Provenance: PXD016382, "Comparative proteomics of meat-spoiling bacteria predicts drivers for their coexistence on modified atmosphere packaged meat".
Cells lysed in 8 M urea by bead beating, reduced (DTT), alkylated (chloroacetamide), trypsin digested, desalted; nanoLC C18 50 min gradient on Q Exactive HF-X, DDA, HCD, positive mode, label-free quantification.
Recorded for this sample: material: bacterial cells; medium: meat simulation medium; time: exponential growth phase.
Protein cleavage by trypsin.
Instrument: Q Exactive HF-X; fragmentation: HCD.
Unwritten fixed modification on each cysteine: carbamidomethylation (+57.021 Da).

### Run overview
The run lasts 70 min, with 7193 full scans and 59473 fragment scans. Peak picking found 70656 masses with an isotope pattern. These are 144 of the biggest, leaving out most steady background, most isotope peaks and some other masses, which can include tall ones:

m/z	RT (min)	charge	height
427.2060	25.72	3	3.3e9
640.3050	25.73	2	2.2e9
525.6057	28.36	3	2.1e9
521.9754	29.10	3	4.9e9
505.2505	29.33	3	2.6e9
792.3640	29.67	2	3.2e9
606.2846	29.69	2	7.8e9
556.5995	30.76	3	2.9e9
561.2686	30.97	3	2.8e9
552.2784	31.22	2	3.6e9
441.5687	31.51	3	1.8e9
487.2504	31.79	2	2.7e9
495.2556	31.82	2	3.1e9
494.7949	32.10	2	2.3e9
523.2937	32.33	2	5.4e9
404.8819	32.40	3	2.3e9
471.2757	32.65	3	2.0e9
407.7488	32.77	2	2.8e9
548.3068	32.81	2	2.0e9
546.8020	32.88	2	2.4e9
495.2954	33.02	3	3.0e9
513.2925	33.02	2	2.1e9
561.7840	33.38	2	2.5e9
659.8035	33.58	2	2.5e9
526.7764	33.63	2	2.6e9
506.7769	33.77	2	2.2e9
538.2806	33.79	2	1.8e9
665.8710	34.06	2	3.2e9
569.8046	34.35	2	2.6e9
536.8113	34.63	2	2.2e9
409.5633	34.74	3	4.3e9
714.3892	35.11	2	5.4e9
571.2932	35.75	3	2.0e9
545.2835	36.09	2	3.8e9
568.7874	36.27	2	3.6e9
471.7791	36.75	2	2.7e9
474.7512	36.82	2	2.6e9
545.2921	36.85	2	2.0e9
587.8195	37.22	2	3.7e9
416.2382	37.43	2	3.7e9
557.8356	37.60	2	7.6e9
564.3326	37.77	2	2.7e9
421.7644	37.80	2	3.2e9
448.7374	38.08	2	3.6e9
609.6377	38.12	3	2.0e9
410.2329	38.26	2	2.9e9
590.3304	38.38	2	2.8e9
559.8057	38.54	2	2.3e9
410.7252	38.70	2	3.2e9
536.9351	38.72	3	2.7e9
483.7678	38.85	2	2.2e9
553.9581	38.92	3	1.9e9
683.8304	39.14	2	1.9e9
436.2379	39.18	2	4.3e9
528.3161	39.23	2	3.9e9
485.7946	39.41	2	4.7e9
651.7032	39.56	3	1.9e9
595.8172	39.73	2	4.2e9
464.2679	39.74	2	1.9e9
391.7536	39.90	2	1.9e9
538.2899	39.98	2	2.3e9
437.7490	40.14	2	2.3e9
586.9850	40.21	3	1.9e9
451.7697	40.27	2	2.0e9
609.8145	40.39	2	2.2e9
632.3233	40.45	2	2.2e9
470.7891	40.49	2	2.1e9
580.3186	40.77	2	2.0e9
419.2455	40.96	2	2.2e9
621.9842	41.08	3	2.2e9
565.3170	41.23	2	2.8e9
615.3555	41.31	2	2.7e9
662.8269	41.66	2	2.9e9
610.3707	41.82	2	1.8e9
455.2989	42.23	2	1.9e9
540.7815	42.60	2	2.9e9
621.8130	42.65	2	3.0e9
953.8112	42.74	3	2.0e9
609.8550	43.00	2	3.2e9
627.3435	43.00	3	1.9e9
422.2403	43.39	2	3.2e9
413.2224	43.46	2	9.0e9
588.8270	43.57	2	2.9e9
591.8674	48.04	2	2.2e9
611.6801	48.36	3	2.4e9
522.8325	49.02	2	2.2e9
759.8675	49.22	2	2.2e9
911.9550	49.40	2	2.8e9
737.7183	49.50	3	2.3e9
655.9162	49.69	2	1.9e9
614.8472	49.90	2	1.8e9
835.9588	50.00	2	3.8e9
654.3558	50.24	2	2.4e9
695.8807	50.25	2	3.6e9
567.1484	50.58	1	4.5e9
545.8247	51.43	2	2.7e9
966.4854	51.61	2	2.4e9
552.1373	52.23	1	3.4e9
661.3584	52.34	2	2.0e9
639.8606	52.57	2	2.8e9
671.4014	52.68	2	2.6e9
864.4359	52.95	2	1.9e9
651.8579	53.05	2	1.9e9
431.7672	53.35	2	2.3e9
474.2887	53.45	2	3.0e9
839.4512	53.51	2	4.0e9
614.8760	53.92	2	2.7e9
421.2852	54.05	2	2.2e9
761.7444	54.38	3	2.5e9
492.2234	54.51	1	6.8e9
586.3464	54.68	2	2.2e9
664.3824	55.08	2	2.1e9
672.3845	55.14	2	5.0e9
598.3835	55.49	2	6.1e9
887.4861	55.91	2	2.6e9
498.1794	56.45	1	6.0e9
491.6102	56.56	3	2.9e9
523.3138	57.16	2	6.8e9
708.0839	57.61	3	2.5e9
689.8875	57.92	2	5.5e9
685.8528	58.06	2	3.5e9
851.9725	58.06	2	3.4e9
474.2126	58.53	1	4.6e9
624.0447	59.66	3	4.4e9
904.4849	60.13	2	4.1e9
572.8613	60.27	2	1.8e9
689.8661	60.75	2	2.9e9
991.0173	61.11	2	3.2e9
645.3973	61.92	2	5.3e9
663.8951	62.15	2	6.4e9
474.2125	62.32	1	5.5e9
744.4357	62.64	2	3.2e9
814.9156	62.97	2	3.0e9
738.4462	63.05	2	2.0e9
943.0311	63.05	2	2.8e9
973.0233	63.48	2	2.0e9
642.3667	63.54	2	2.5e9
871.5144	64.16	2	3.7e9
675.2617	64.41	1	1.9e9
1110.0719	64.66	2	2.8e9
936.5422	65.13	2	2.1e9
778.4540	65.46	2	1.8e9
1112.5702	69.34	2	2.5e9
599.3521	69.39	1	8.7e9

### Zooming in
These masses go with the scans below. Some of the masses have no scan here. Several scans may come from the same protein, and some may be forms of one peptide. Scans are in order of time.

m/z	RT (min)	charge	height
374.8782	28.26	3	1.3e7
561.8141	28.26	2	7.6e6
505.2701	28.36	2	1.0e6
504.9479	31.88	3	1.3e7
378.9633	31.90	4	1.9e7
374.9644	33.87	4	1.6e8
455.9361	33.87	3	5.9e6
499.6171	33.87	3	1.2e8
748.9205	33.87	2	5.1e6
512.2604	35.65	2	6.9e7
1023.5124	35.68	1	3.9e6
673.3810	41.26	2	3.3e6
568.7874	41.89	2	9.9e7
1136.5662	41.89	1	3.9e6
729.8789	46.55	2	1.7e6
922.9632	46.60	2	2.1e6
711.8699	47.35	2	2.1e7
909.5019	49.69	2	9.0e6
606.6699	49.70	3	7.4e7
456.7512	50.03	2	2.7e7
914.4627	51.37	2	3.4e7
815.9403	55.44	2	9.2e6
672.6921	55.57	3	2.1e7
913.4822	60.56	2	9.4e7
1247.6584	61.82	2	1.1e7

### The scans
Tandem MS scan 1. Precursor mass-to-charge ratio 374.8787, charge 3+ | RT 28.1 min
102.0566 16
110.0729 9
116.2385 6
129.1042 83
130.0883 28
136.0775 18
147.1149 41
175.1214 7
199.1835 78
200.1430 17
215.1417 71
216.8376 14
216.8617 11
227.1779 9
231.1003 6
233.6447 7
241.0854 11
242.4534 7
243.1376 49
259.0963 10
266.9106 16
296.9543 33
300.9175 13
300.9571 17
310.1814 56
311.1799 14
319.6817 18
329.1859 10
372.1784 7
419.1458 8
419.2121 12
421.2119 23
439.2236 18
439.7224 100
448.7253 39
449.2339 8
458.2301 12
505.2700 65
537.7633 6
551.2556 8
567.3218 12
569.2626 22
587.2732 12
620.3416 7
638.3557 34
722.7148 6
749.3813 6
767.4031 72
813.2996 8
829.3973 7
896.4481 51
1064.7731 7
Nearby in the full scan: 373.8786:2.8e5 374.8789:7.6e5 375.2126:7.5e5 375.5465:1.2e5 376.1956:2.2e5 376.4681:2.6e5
ID: IIEEAKEYK - 99%
From: Deoxyribose-phosphate aldolase (deoC, A0A7Z8G608)
Peak annotations: y7-H2O++ at 439.7224, y1-H2O at 129.1042, a2 at 199.1835, y6 at 767.4031, int IE-CO at 215.1417, y8++ at 505.2700, y2 at 310.1814, y7 at 896.4481, int IE at 243.1376, y1 at 147.1149, y7++ at 448.7253, y5 at 638.3557, y1-NH3 at 130.0883, y3-H2O at 421.2119, y3 at 439.2236, Y immonium at 136.0775, y5++ at 319.6817, int AK at 200.1430, E immonium at 102.0566, int EEAK at 458.2301, y4 at 567.3218, int EE-H2O at 241.0854, int EE at 259.0963, int EAK at 329.1859, b2 at 227.1779, int IEE at 372.1784, y5-H2O at 620.3416, int EE-CO at 231.1003

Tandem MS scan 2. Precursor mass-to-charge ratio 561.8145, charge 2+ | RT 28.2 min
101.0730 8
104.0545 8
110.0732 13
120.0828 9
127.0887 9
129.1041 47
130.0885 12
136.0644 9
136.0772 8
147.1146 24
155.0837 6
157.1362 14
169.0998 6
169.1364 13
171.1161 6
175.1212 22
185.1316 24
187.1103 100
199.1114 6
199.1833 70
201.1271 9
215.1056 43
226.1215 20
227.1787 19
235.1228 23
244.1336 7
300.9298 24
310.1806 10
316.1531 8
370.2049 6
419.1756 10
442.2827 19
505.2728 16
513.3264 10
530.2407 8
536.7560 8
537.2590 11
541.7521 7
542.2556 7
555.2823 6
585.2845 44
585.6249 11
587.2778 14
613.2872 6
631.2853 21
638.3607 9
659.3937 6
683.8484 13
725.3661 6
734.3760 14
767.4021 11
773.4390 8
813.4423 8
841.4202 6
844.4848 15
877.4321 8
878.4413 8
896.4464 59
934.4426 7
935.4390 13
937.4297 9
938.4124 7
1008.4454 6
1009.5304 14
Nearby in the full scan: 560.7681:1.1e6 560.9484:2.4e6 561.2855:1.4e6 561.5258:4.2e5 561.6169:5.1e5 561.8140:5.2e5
Same neutral mass as scan 1, at another charge and at about the same time. The peaks in common include scan 1's b2, y1, y2, y5, y6, y7 and y8++.
ID: IIEEAKEYK - 99%
From: Deoxyribose-phosphate aldolase (deoC, A0A7Z8G608)
Peak annotations: a2 at 199.1833, y7 at 896.4464, y1-H2O at 129.1041, y1 at 147.1146, b2 at 227.1787, y8++ at 505.2728, y8 at 1009.5304, y1-NH3 at 130.0885, y6 at 767.4021, y2 at 310.1806, y5 at 638.3607, y7-H2O at 878.4413, b7 at 813.4423, Y immonium at 136.0772

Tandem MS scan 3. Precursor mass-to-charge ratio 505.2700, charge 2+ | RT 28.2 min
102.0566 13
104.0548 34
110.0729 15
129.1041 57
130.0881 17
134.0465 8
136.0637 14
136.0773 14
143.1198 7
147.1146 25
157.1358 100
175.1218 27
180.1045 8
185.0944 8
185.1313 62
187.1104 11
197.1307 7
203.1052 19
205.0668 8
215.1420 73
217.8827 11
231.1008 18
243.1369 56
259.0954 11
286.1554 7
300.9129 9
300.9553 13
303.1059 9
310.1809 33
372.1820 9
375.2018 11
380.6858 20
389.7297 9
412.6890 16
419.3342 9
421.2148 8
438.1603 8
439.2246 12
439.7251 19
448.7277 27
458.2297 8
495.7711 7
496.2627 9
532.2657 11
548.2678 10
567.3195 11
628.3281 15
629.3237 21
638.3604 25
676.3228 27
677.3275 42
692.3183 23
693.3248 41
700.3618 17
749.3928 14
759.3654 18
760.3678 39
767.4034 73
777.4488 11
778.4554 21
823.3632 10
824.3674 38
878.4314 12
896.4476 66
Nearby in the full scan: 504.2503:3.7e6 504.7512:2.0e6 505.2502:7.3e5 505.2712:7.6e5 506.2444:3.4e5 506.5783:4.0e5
Against scan 1, the neutral mass is about 113.09 Da lighter. Recurring here: scan 1's y1, y2, y3, y4, y5, y6, y7 and y7++.
ID: IEEAKEYK - 99%
From: Deoxyribose-phosphate aldolase (deoC, A0A7Z8G608)
Peak annotations: a2 at 215.1420, y6 at 767.4034, y7 at 896.4476, y1-H2O at 129.1041, b2 at 243.1369, y2 at 310.1809, y7++ at 448.7277, y1 at 147.1146, y5 at 638.3604, y7-H2O++ at 439.7251, y1-NH3 at 130.0881, b6 at 700.3618, y6-H2O at 749.3928, Y immonium at 136.0773, E immonium at 102.0566, y3 at 439.2246, y7-H2O at 878.4314, y6-H2O++ at 375.2018, y4 at 567.3195, parent-H2O++ at 496.2627, b3 at 372.1820, int EEAK at 458.2297, y3-H2O at 421.2148

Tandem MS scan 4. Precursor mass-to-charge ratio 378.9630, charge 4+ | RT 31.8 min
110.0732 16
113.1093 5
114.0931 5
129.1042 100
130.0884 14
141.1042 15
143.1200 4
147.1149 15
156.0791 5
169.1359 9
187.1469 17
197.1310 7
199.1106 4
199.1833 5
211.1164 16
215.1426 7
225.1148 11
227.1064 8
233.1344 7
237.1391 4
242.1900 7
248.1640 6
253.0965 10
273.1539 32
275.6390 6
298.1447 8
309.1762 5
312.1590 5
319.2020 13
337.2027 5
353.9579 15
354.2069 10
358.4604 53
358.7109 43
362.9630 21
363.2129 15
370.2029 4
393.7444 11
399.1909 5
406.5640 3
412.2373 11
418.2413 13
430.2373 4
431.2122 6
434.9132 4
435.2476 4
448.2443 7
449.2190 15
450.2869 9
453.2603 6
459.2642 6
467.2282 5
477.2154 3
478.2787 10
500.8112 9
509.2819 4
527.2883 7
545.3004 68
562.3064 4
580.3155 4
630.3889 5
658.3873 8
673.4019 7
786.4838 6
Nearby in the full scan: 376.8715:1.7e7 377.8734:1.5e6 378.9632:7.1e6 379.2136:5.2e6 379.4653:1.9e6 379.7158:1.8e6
ID: M[Oxidation]IDHTLLKPEATK - 99%
From: Deoxyribose-phosphate aldolase (deoC, A0A7Z8G608)
Peak annotations: y1-H2O at 129.1042, y5 at 545.3004, y5++ at 273.1539, parent-CH4SO++++ at 362.9630, H immonium at 110.0732, y1 at 147.1149, b4-CH4SO at 449.2190, parent-CH4SO++++ iso1 at 363.2129, y1-NH3 at 130.0884, y11+++ at 418.2413, y3 at 319.2020, y7++ at 393.7444, y9++ at 500.8112, y8++ at 450.2869, int PEA at 298.1447, y6 at 673.4019, b2-CH4SO at 197.1310, y5-H2O at 527.2883, a2 at 233.1344, y4 at 448.2443, y2 at 248.1640, y7 at 786.4838, int PEAT at 399.1909, y6++ at 337.2027, b3-CH4SO at 312.1590, int IDHT at 467.2282, y4-H2O at 430.2373

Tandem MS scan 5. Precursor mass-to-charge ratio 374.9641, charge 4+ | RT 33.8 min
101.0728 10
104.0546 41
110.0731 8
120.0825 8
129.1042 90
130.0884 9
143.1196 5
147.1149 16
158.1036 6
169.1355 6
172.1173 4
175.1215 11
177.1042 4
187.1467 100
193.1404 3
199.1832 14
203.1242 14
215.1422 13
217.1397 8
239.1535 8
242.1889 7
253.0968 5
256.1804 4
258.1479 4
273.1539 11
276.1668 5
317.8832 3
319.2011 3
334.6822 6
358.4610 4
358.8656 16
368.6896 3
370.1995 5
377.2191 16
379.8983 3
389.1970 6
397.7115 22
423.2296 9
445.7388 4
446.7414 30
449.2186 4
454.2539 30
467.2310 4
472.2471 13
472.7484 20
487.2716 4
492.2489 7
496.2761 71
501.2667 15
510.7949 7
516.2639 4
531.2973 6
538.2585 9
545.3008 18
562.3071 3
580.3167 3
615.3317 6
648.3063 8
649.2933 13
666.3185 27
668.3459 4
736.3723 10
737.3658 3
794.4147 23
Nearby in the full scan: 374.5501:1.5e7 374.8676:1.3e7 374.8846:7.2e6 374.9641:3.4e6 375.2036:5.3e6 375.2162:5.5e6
Against scan 4, the neutral mass is about 16.00 Da lighter. Recurring here: that scan's y1, y3, y5 and y5++.
ID: MIDHTLLKPEATK - 90%
From: Deoxyribose-phosphate aldolase (deoC, A0A7Z8G608)
Peak annotations: y1-H2O at 129.1042, M immonium at 104.0546, y5 at 545.3008, y1 at 147.1149, y5++ at 273.1539, y1-NH3 at 130.0884, H immonium at 110.0731, a2 at 217.1397, y3 at 319.2011, y10+++ at 379.8983

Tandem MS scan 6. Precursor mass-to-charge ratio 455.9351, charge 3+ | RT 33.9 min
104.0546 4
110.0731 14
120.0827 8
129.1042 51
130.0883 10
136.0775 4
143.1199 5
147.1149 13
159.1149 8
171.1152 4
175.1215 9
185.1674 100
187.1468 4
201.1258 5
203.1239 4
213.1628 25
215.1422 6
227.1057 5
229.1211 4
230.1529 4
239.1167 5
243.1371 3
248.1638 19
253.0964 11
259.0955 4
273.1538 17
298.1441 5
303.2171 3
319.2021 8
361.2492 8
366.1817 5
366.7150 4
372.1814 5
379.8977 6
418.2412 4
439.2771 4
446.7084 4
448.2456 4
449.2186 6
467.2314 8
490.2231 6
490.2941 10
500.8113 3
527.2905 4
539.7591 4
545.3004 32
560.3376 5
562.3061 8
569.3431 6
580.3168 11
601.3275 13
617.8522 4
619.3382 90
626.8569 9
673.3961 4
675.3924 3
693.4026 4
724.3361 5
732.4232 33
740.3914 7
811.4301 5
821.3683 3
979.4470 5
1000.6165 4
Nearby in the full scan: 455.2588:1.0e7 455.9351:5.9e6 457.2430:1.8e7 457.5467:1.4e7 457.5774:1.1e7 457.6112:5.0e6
Against scan 5, this peptide measures about 131.04 Da lighter. The two peak together, so the shorter may have broken off the longer in the ion source. The peaks in common include scan 5's y1, y3, y5, y5++ and y10+++.
ID: IDHTLLKPEATK - 99%
From: Deoxyribose-phosphate aldolase (deoC, A0A7Z8G608)
Peak annotations: y1-H2O at 129.1042, y5 at 545.3004, y2 at 248.1638, y5++ at 273.1538, H immonium at 110.0731, y1 at 147.1149, b5 at 580.3168, y1-NH3 at 130.0883, y11++ at 626.8569, b4 at 467.2314, y3 at 319.2021, b5-H2O at 562.3061, b4-H2O at 449.2186, y10++ at 569.3431, y10+++ at 379.8977, int PEA at 298.1441, b3 at 366.1817, y10-H2O++ at 560.3376, a2 at 201.1258, y11-H2O++ at 617.8522, b6 at 693.4026, y6 at 673.3961, y2-H2O at 230.1529, y11+++ at 418.2412, y4 at 448.2456, b2 at 229.1211, y9 at 1000.6165, y5-H2O at 527.2905, y9++ at 500.8113, b6-H2O at 675.3924

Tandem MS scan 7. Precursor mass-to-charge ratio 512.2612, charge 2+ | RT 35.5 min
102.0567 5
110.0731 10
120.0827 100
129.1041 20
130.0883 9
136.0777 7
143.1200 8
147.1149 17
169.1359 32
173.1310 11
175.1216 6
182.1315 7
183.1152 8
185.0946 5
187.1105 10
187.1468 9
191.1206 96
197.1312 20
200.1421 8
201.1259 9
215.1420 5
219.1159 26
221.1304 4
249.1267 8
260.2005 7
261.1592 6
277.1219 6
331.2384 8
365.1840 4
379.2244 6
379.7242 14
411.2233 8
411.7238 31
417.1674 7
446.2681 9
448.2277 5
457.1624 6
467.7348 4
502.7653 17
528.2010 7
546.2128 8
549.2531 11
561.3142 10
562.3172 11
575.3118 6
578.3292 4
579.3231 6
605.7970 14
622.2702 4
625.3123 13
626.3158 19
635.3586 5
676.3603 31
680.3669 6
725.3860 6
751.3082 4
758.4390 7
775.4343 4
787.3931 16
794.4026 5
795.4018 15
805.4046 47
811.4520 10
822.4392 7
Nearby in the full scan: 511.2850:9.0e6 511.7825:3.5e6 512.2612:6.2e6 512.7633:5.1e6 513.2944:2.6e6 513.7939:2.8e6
ID: AFETEDAIK - 99%
From: Deoxyribose-phosphate aldolase (deoC, A0A7Z8G608)
Peak annotations: F immonium at 120.0827, a2 at 191.1206, y7 at 805.4046, y6 at 676.3603, b2 at 219.1159, y1-H2O at 129.1041, y1 at 147.1149, y7-H2O at 787.3931, y4 at 446.2681, y1-NH3 at 130.0883, y3 at 331.2384, int FE-CO at 249.1267, int TEDA at 417.1674, y2 at 260.2005, int FE at 277.1219, y5 at 575.3118, E immonium at 102.0567, y8-H2O++ at 467.7348

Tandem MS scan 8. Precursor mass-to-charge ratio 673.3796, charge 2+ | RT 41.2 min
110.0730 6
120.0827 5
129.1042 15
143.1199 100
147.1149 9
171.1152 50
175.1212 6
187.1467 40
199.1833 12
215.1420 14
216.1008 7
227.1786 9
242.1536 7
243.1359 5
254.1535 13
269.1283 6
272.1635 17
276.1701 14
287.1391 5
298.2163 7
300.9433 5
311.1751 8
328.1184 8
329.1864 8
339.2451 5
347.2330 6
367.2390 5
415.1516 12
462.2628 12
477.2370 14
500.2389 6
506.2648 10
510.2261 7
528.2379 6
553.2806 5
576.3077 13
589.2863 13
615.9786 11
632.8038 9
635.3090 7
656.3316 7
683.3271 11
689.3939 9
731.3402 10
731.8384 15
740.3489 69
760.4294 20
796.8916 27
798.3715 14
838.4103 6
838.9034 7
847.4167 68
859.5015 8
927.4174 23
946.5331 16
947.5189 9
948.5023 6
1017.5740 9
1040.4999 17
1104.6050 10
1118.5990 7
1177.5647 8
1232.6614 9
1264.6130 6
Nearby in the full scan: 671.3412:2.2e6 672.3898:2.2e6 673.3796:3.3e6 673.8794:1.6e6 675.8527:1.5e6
ID: IGASASVAIVTNDK - 99%
From: Deoxyribose-phosphate aldolase (deoC, A0A7Z8G608)
Peak annotations: a2 at 143.1199, b2 at 171.1152, y7 at 760.4294, y9 at 946.5331, y1-H2O at 129.1042, y4 at 477.2370, y5 at 576.3077, y11 at 1104.6050, y6 at 689.3939, y10 at 1017.5740, y1 at 147.1149, y13 at 1232.6614, b4-H2O at 311.1751, y8 at 859.5015, b4 at 329.1864, b3 at 242.1536, int GAS at 216.1008, int GASA at 287.1391

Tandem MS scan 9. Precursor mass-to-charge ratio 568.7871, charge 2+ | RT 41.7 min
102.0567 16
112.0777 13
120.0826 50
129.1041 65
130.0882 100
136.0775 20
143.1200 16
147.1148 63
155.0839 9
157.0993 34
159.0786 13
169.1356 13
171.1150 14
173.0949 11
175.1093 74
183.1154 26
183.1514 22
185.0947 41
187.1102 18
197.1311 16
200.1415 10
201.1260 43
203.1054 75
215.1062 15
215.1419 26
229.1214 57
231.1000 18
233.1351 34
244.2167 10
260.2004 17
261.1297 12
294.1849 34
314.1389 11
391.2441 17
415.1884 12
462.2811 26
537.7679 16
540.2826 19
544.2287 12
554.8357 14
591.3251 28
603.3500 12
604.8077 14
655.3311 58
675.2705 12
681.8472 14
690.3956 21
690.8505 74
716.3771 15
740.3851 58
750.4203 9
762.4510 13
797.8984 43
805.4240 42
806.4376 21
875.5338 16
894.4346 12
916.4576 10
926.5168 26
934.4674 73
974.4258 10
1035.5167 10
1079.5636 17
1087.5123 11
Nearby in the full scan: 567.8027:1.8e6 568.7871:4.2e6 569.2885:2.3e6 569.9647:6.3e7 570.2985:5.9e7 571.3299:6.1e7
ID: TTEDVEAMIK - 99%
From: Deoxyribose-phosphate aldolase (deoC, A0A7Z8G608)
Peak annotations: y1-NH3 at 130.0882, b2 at 203.1054, a2 at 175.1093, y8 at 934.4674, y1-H2O at 129.1041, y1 at 147.1148, y7 at 805.4240, b2-H2O at 185.0947, y5 at 591.3251, y4 at 462.2811, y6 at 690.3956, y2 at 260.2004, y3 at 391.2441, E immonium at 102.0567, int DVEA at 415.1884, b3-H2O at 314.1389, y9 at 1035.5167, y8-H2O at 916.4576

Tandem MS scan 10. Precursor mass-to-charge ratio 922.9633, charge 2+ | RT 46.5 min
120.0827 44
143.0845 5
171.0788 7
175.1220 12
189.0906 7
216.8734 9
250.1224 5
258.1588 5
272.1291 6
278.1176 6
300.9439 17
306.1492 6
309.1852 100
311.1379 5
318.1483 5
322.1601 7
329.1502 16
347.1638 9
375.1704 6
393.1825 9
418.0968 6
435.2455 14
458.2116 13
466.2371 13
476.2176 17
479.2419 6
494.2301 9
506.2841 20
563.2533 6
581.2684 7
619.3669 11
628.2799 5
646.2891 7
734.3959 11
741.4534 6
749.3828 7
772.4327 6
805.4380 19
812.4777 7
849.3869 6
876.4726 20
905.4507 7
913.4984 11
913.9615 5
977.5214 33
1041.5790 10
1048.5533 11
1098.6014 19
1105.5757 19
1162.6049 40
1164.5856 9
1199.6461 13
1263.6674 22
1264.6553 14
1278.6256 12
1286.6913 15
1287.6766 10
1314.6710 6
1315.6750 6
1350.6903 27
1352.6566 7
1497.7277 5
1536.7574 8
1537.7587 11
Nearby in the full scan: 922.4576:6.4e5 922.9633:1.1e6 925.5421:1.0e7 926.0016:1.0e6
ID: TSTGFSTGGATAADIALM[Oxidation]R picked at isotope +1 - 99%
From: Deoxyribose-phosphate aldolase (deoC, A0A7Z8G608)
Peak annotations: F immonium at 120.0827, y12 at 1162.6049, y9 at 977.5214, y14 at 1350.6903, y13 at 1263.6674, y8 at 876.4726, y4 at 506.2841, y12-CH4SO at 1098.6014, y11 at 1105.5757, y7 at 805.4380, b5-H2O at 476.2176, b4-H2O at 329.1502, y14-CH4SO at 1286.6913, y3 at 435.2455, a5 at 466.2371, y1 at 175.1220, y10 at 1048.5533, y6 at 734.3959, y5 at 619.3669, y16-NH3 at 1537.7587, y11-CH4SO at 1041.5790, int STGF at 393.1825, b4 at 347.1638, b5 at 494.2301, y16-H2O at 1536.7574, b2-H2O at 171.0788, y2 at 322.1601, b6 at 581.2684, y15++ at 749.3828, y8-CH4SO at 812.4777, b2 at 189.0906, b10-H2O at 849.3869, int TGF at 306.1492, b6-H2O at 563.2533, b3-H2O at 272.1291, parent-NH3++ at 913.9615, y2-CH4SO at 258.1588, int AA at 143.0845

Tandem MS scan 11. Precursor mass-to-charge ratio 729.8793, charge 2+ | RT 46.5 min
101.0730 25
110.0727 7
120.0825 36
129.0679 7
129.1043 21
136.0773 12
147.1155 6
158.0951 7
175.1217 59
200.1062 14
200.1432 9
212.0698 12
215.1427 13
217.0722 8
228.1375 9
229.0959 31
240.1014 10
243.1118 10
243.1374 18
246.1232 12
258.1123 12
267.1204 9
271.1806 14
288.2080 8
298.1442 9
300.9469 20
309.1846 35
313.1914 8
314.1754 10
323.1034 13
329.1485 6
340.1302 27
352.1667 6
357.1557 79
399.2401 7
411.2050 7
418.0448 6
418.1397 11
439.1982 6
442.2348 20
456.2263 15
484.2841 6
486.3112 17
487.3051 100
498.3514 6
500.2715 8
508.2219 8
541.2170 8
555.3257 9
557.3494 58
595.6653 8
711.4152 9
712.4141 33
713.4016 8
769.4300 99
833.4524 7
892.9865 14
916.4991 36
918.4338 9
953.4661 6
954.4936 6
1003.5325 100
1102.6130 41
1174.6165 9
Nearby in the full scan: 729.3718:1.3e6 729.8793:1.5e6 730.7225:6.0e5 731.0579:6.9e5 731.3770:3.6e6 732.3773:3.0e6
ID: NNQVSFPDAPTLR - 99%
From: Sugar fermentation stimulation protein homolog (sfsA, A0A2R7ZYR7)
Peak annotations: y9 at 1003.5325, y7 at 769.4300, b3 at 357.1557, y1 at 175.1217, y5 at 557.3494, y10 at 1102.6130, F immonium at 120.0825, y8 at 916.4991, b2 at 229.0959, b3-NH3 at 340.1302, Q immonium at 101.0730, y4 at 486.3112, b4 at 456.2263, y2-NH3 at 271.1806, int TL at 215.1427, b2-NH3 at 212.0698, int NQ at 243.1118, int QV-CO at 200.1432, int QV at 228.1375, y2 at 288.2080, y1-NH3 at 158.0951, b4-NH3 at 439.1982

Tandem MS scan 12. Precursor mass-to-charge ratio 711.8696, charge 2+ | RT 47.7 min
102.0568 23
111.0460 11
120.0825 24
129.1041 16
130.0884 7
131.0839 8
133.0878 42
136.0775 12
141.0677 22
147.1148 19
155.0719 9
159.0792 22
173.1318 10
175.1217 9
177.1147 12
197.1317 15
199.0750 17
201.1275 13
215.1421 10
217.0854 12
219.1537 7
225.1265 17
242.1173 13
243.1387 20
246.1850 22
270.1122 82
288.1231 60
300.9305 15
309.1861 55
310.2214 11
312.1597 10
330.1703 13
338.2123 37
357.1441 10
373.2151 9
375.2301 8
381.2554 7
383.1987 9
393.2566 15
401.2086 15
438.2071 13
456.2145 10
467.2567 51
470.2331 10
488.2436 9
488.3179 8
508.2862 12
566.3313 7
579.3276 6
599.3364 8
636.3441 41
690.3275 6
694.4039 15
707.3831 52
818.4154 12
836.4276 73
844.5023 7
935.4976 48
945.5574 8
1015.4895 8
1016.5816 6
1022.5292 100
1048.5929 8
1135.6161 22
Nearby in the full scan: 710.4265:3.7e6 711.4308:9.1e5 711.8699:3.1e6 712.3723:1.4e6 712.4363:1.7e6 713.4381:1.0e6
ID: ASELSVEAGADFVK - 99%
From: Deoxyribose-phosphate aldolase (deoC, A0A7Z8G608)
Peak annotations: y10 at 1022.5292, b3-H2O at 270.1122, y8 at 836.4276, b3 at 288.1231, y7 at 707.3831, y9 at 935.4976, y6 at 636.3441, F immonium at 120.0825, E immonium at 102.0568, y11 at 1135.6161, b2-H2O at 141.0677, y2 at 246.1850, b2 at 159.0792, int EL at 243.1387, y1 at 147.1148, int EL-H2O at 225.1265, int SE-H2O at 199.0750, y1-H2O at 129.1041, b4 at 401.2086, y3 at 393.2566, int LS at 201.1275, int SEL at 330.1703, y8-H2O at 818.4154, y4 at 508.2862, int SE at 217.0854, int LS-CO at 173.1318, b5-H2O at 470.2331, int SEL-H2O at 312.1597, int EL-CO at 215.1421, a4 at 373.2151, b5 at 488.2436, b4-H2O at 383.1987, a2 at 131.0839, y1-NH3 at 130.0884, y5 at 579.3276

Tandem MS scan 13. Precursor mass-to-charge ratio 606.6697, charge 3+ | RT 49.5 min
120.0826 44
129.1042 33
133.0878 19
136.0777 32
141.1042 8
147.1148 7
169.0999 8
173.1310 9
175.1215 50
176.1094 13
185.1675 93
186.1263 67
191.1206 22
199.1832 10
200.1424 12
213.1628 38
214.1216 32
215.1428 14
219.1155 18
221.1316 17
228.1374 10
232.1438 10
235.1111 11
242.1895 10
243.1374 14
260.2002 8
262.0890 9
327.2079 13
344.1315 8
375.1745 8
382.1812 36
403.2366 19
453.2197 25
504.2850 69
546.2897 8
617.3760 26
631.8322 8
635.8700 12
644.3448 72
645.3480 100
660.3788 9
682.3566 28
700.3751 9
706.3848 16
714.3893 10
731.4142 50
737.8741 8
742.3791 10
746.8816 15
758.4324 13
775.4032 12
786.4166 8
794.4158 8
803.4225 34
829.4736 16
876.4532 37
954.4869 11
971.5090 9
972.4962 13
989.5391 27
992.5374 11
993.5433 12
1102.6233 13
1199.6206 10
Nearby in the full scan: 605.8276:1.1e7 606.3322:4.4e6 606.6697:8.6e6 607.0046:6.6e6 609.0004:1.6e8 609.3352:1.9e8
ID: VILETCLLTDEEKVR - 95%
From: Deoxyribose-phosphate aldolase (deoC, A0A7Z8G608)
Peak annotations: a2 at 185.1675, y1 at 175.1215, b2 at 213.1628, y7 at 876.4532, y13++ at 803.4225, y11++ at 682.3566, y8 at 989.5391, y12++ at 746.8816, y9 at 1102.6233, y6 at 775.4032, y5 at 660.3788, y10++ at 631.8322, y12-H2O++ at 737.8741, y13-H2O++ at 794.4158, int TCL at 375.1745

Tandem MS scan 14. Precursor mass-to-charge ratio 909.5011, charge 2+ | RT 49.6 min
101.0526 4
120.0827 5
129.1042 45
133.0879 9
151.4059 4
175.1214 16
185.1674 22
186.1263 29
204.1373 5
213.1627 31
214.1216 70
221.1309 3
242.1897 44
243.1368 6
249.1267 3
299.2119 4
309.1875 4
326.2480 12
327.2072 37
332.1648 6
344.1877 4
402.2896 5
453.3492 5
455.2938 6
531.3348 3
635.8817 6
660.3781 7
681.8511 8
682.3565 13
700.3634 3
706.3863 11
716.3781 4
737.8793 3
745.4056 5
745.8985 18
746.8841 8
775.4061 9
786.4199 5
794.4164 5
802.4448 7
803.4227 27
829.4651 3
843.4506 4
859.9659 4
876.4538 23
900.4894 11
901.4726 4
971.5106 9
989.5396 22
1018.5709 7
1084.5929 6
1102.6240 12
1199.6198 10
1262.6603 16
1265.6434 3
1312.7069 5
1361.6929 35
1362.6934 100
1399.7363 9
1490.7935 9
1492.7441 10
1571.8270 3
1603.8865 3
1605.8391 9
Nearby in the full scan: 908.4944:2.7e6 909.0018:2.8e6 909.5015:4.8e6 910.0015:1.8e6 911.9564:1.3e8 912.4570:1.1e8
Same neutral mass as scan 13, at another charge and at about the same time. Shared peaks include that scan's y5, y6, y7, y8, y9, y11++, y12++ and y13++.
ID: VILETCLLTDEEKVR - 95%
From: Deoxyribose-phosphate aldolase (deoC, A0A7Z8G608)
Peak annotations: b2 at 213.1627, y13++ at 803.4227, y7 at 876.4538, a2 at 185.1674, y8 at 989.5396, y10 at 1262.6603, y1 at 175.1214, y11++ at 682.3565, y9 at 1102.6240, b3 at 326.2480, parent-H2O++ at 900.4894, y12 at 1492.7441, y6 at 775.4061, y13 at 1605.8391, y12++ at 746.8841, y5 at 660.3781, b4 at 455.2938, y13-H2O++ at 794.4164, y3 at 402.2896, int LET at 344.1877, y14++ at 859.9659, b6 at 716.3781, y4 at 531.3348, b7 at 829.4651, y12-H2O++ at 737.8793
Probably mixed in: NVLKPMDSSLNITLDR/2 at m/z 908.50, with b2 at 214.1216, b3 at 327.2072, y9 at 1018.5709, b11 at 1199.6198, b12 at 1312.7069, y12 at 1361.6929

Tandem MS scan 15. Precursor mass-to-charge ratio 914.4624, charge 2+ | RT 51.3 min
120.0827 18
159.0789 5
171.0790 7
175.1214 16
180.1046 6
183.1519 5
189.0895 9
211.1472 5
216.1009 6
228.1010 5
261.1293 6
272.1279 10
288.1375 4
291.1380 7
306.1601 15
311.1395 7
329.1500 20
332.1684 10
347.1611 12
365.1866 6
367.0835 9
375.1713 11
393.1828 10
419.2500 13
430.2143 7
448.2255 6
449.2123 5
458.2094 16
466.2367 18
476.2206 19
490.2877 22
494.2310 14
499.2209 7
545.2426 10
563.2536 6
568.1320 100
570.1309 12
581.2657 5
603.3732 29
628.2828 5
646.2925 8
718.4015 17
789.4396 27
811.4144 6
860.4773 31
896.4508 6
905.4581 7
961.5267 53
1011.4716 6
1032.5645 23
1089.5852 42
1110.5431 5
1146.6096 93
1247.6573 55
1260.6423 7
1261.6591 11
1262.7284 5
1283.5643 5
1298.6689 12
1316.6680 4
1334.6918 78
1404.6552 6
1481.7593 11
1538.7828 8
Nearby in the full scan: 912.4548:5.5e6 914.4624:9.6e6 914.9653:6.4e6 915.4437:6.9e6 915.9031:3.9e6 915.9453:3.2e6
ID: TSTGFSTGGATAADIALMR - 99%
From: Deoxyribose-phosphate aldolase (deoC, A0A7Z8G608)
Peak annotations: y12 at 1146.6096, y14 at 1334.6918, y13 at 1247.6573, y9 at 961.5267, y11 at 1089.5852, y8 at 860.4773, y5 at 603.3732, y7 at 789.4396, y10 at 1032.5645, y4 at 490.2877, b4-H2O at 329.1500, b5-H2O at 476.2206, a5 at 466.2367, F immonium at 120.0827, y6 at 718.4015, y1 at 175.1214, y2 at 306.1601, b5 at 494.2310, y3 at 419.2500, b4 at 347.1611, y15 at 1481.7593, int STGF at 393.1828, b3-H2O at 272.1279, b2 at 189.0895, y16 at 1538.7828, b2-H2O at 171.0790, parent-H2O++ at 905.4581, b6-H2O at 563.2536, int TGG at 216.1009, y17-H2O++ at 811.4144, b6 at 581.2657, int TG at 159.0789

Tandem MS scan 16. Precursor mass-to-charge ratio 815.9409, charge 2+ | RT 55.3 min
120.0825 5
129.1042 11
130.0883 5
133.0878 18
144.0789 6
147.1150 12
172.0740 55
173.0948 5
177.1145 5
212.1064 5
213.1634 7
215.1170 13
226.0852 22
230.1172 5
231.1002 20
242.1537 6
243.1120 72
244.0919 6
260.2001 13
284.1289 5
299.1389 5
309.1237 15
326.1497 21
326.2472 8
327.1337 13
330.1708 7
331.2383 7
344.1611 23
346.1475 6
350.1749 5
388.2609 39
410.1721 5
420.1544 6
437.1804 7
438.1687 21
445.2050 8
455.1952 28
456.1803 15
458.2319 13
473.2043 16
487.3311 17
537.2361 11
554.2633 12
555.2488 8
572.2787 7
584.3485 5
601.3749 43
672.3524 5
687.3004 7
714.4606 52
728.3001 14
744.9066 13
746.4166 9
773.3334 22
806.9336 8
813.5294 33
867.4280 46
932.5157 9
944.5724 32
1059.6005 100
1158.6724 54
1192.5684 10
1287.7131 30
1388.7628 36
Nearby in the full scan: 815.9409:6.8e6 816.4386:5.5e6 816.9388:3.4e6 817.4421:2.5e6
ID: NGATEVDMVINVGALK - 99%
From: Deoxyribose-phosphate aldolase (deoC, A0A7Z8G608)
Peak annotations: y10 at 1059.6005, b3 at 243.1120, b2 at 172.0740, y11 at 1158.6724, y7 at 714.4606, y6 at 601.3749, y4 at 388.2609, y13 at 1388.7628, y8 at 813.5294, y9 at 944.5724, y12 at 1287.7131, b5-H2O at 455.1952, b4 at 344.1611, b3-NH3 at 226.0852, b4-H2O at 326.1497, int TE at 231.1002, y5 at 487.3311, b5 at 473.2043, b5-NH3 at 456.1803, a3 at 215.1170, y2 at 260.2001, b4-NH3 at 327.1337, y1 at 147.1150, b6-H2O at 554.2633, y1-H2O at 129.1042, parent-H2O++ at 806.9336, b6-NH3 at 555.2488, int TEV at 330.1708, y3 at 331.2383, b6 at 572.2787, int VI at 213.1634, b7 at 687.3004, int VDM at 346.1475, a2 at 144.0789, int GAL at 242.1537, int AT at 173.0948, y1-NH3 at 130.0883, y6-NH3 at 584.3485, int GAT at 230.1172, int GAT-H2O at 212.1064

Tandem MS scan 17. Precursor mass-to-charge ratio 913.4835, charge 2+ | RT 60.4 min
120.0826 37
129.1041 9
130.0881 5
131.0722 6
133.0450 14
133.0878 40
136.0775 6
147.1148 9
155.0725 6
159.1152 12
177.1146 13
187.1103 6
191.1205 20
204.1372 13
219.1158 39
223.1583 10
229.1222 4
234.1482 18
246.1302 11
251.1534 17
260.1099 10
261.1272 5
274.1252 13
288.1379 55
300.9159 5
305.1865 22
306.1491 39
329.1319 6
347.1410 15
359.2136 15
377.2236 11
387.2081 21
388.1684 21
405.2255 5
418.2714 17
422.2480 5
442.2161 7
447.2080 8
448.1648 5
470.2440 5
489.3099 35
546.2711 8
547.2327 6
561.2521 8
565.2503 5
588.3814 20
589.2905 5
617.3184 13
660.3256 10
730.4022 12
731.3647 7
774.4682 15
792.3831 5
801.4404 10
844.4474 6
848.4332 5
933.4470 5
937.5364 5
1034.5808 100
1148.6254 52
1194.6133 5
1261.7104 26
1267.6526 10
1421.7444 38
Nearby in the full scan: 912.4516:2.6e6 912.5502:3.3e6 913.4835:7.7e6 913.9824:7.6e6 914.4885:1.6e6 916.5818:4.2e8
ID: FASVCLNPYWVALASK - 99%
From: Deoxyribose-phosphate aldolase (deoC, A0A7Z8G608)
Peak annotations: y9 at 1034.5808, b3-H2O at 288.1379, y10 at 1148.6254, b3 at 306.1491, b2 at 219.1158, y12 at 1421.7444, F immonium at 120.0826, y5 at 489.3099, y11 at 1261.7104, y3 at 305.1865, b4-H2O at 387.2081, int CLN at 388.1684, a2 at 191.1205, y6 at 588.3814, y2 at 234.1482, y4 at 418.2714, int SVC at 347.1410, y7 at 774.4682, C(cam) immonium at 133.0450, int CL at 274.1252, int PYWVA at 617.3184, int SV-CO at 159.1152, int PYWVAL at 730.4022, int CL-CO at 246.1302, b6-H2O at 660.3256, int VC at 260.1099, y1 at 147.1148, y1-H2O at 129.1041, int PYW at 447.2080, int NPYW at 561.2521, int SVC-H2O at 329.1319, int SV at 187.1103, Y immonium at 136.0775, b7 at 792.3831, y1-NH3 at 130.0881, int PY at 261.1272, b5 at 565.2503

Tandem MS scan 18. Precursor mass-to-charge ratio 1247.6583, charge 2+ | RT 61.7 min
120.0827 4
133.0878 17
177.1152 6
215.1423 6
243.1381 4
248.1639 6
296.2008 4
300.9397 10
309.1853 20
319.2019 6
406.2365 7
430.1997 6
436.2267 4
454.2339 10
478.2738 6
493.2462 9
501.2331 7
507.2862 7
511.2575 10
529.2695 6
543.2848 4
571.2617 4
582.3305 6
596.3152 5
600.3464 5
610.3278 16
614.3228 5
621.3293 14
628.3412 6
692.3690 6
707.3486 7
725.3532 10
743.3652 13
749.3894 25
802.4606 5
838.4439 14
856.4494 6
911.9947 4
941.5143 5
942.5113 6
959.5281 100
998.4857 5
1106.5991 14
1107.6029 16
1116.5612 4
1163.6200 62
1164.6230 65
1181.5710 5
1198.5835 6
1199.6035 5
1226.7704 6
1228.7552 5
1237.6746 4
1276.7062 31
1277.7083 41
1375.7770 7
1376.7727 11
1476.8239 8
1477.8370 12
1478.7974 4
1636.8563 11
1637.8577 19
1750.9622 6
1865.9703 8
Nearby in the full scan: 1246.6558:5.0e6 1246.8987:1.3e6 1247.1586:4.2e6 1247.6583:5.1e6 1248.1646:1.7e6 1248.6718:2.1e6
ID: ELAGTGVDICTVIGFPLGANTSATK picked at isotope +2 - 99%
From: Deoxyribose-phosphate aldolase (deoC, A0A7Z8G608)
Peak annotations: y10 at 959.5281, y12 iso1 at 1164.6230, y12 at 1163.6200, y13 iso1 at 1277.7083, y13 at 1276.7062, y8 at 749.3894, y16 iso1 at 1637.8577, b7-H2O at 610.3278, y11 iso1 at 1107.6029, b9-H2O at 838.4439, y6 at 621.3293, y11 at 1106.5991, b8 at 743.3652, y15 iso1 at 1477.8370, y16 at 1636.8563, y14 iso1 at 1376.7727, b5-H2O at 454.2339, b8-H2O at 725.3532, b6-H2O at 511.2575, y15 at 1476.8239, y14 at 1375.7770, y4 at 406.2365, y5 at 507.2862, y3 at 319.2019, b6 at 529.2695, y7 at 692.3690, y10-H2O iso1 at 942.5113, b9 at 856.4494, b7 at 628.3412, b12-H2O at 1198.5835, y2 at 248.1639, a2 at 215.1423, a7 at 600.3464, y10-H2O at 941.5143, F immonium at 120.0827, b2 at 243.1381

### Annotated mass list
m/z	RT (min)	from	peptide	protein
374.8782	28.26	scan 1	IIEEAKEYK	deoC
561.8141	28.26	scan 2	IIEEAKEYK	deoC
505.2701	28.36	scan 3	IEEAKEYK	deoC
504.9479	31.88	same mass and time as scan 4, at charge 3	M[Oxidation]IDHTLLKPEATK	deoC
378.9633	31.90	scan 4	M[Oxidation]IDHTLLKPEATK	deoC
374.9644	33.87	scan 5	MIDHTLLKPEATK	deoC
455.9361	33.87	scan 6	IDHTLLKPEATK	deoC
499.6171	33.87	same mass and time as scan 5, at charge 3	MIDHTLLKPEATK	deoC
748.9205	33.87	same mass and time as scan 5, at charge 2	MIDHTLLKPEATK	deoC
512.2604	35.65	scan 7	AFETEDAIK	deoC
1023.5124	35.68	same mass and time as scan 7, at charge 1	AFETEDAIK	deoC
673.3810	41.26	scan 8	IGASASVAIVTNDK	deoC
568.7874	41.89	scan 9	TTEDVEAMIK	deoC
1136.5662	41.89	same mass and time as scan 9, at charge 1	TTEDVEAMIK	deoC
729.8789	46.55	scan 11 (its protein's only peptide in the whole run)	NNQVSFPDAPTLR	sfsA (rests on one peptide)
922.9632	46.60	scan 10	TSTGFSTGGATAADIALM[Oxidation]R picked at isotope +1	deoC
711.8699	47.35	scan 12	ASELSVEAGADFVK	deoC
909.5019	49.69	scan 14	VILETCLLTDEEKVR	deoC
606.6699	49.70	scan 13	VILETCLLTDEEKVR	deoC
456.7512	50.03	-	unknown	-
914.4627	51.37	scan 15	TSTGFSTGGATAADIALMR	deoC
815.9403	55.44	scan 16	NGATEVDMVINVGALK	deoC
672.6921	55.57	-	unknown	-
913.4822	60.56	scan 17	FASVCLNPYWVALASK	deoC
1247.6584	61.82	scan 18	ELAGTGVDICTVIGFPLGANTSATK picked at isotope +2	deoC

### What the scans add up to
- Scans 1, 2, 3, 4, 5, 6, 7, 8, 9, 10, 12, 13, 14, 15, 16, 17 and 18: 13 peptides of Deoxyribose-phosphate aldolase (deoC, A0A7Z8G608). These scans cover residues 6-18, 24-98, 124-171, 188-197 and 203-216 of its 223 residues.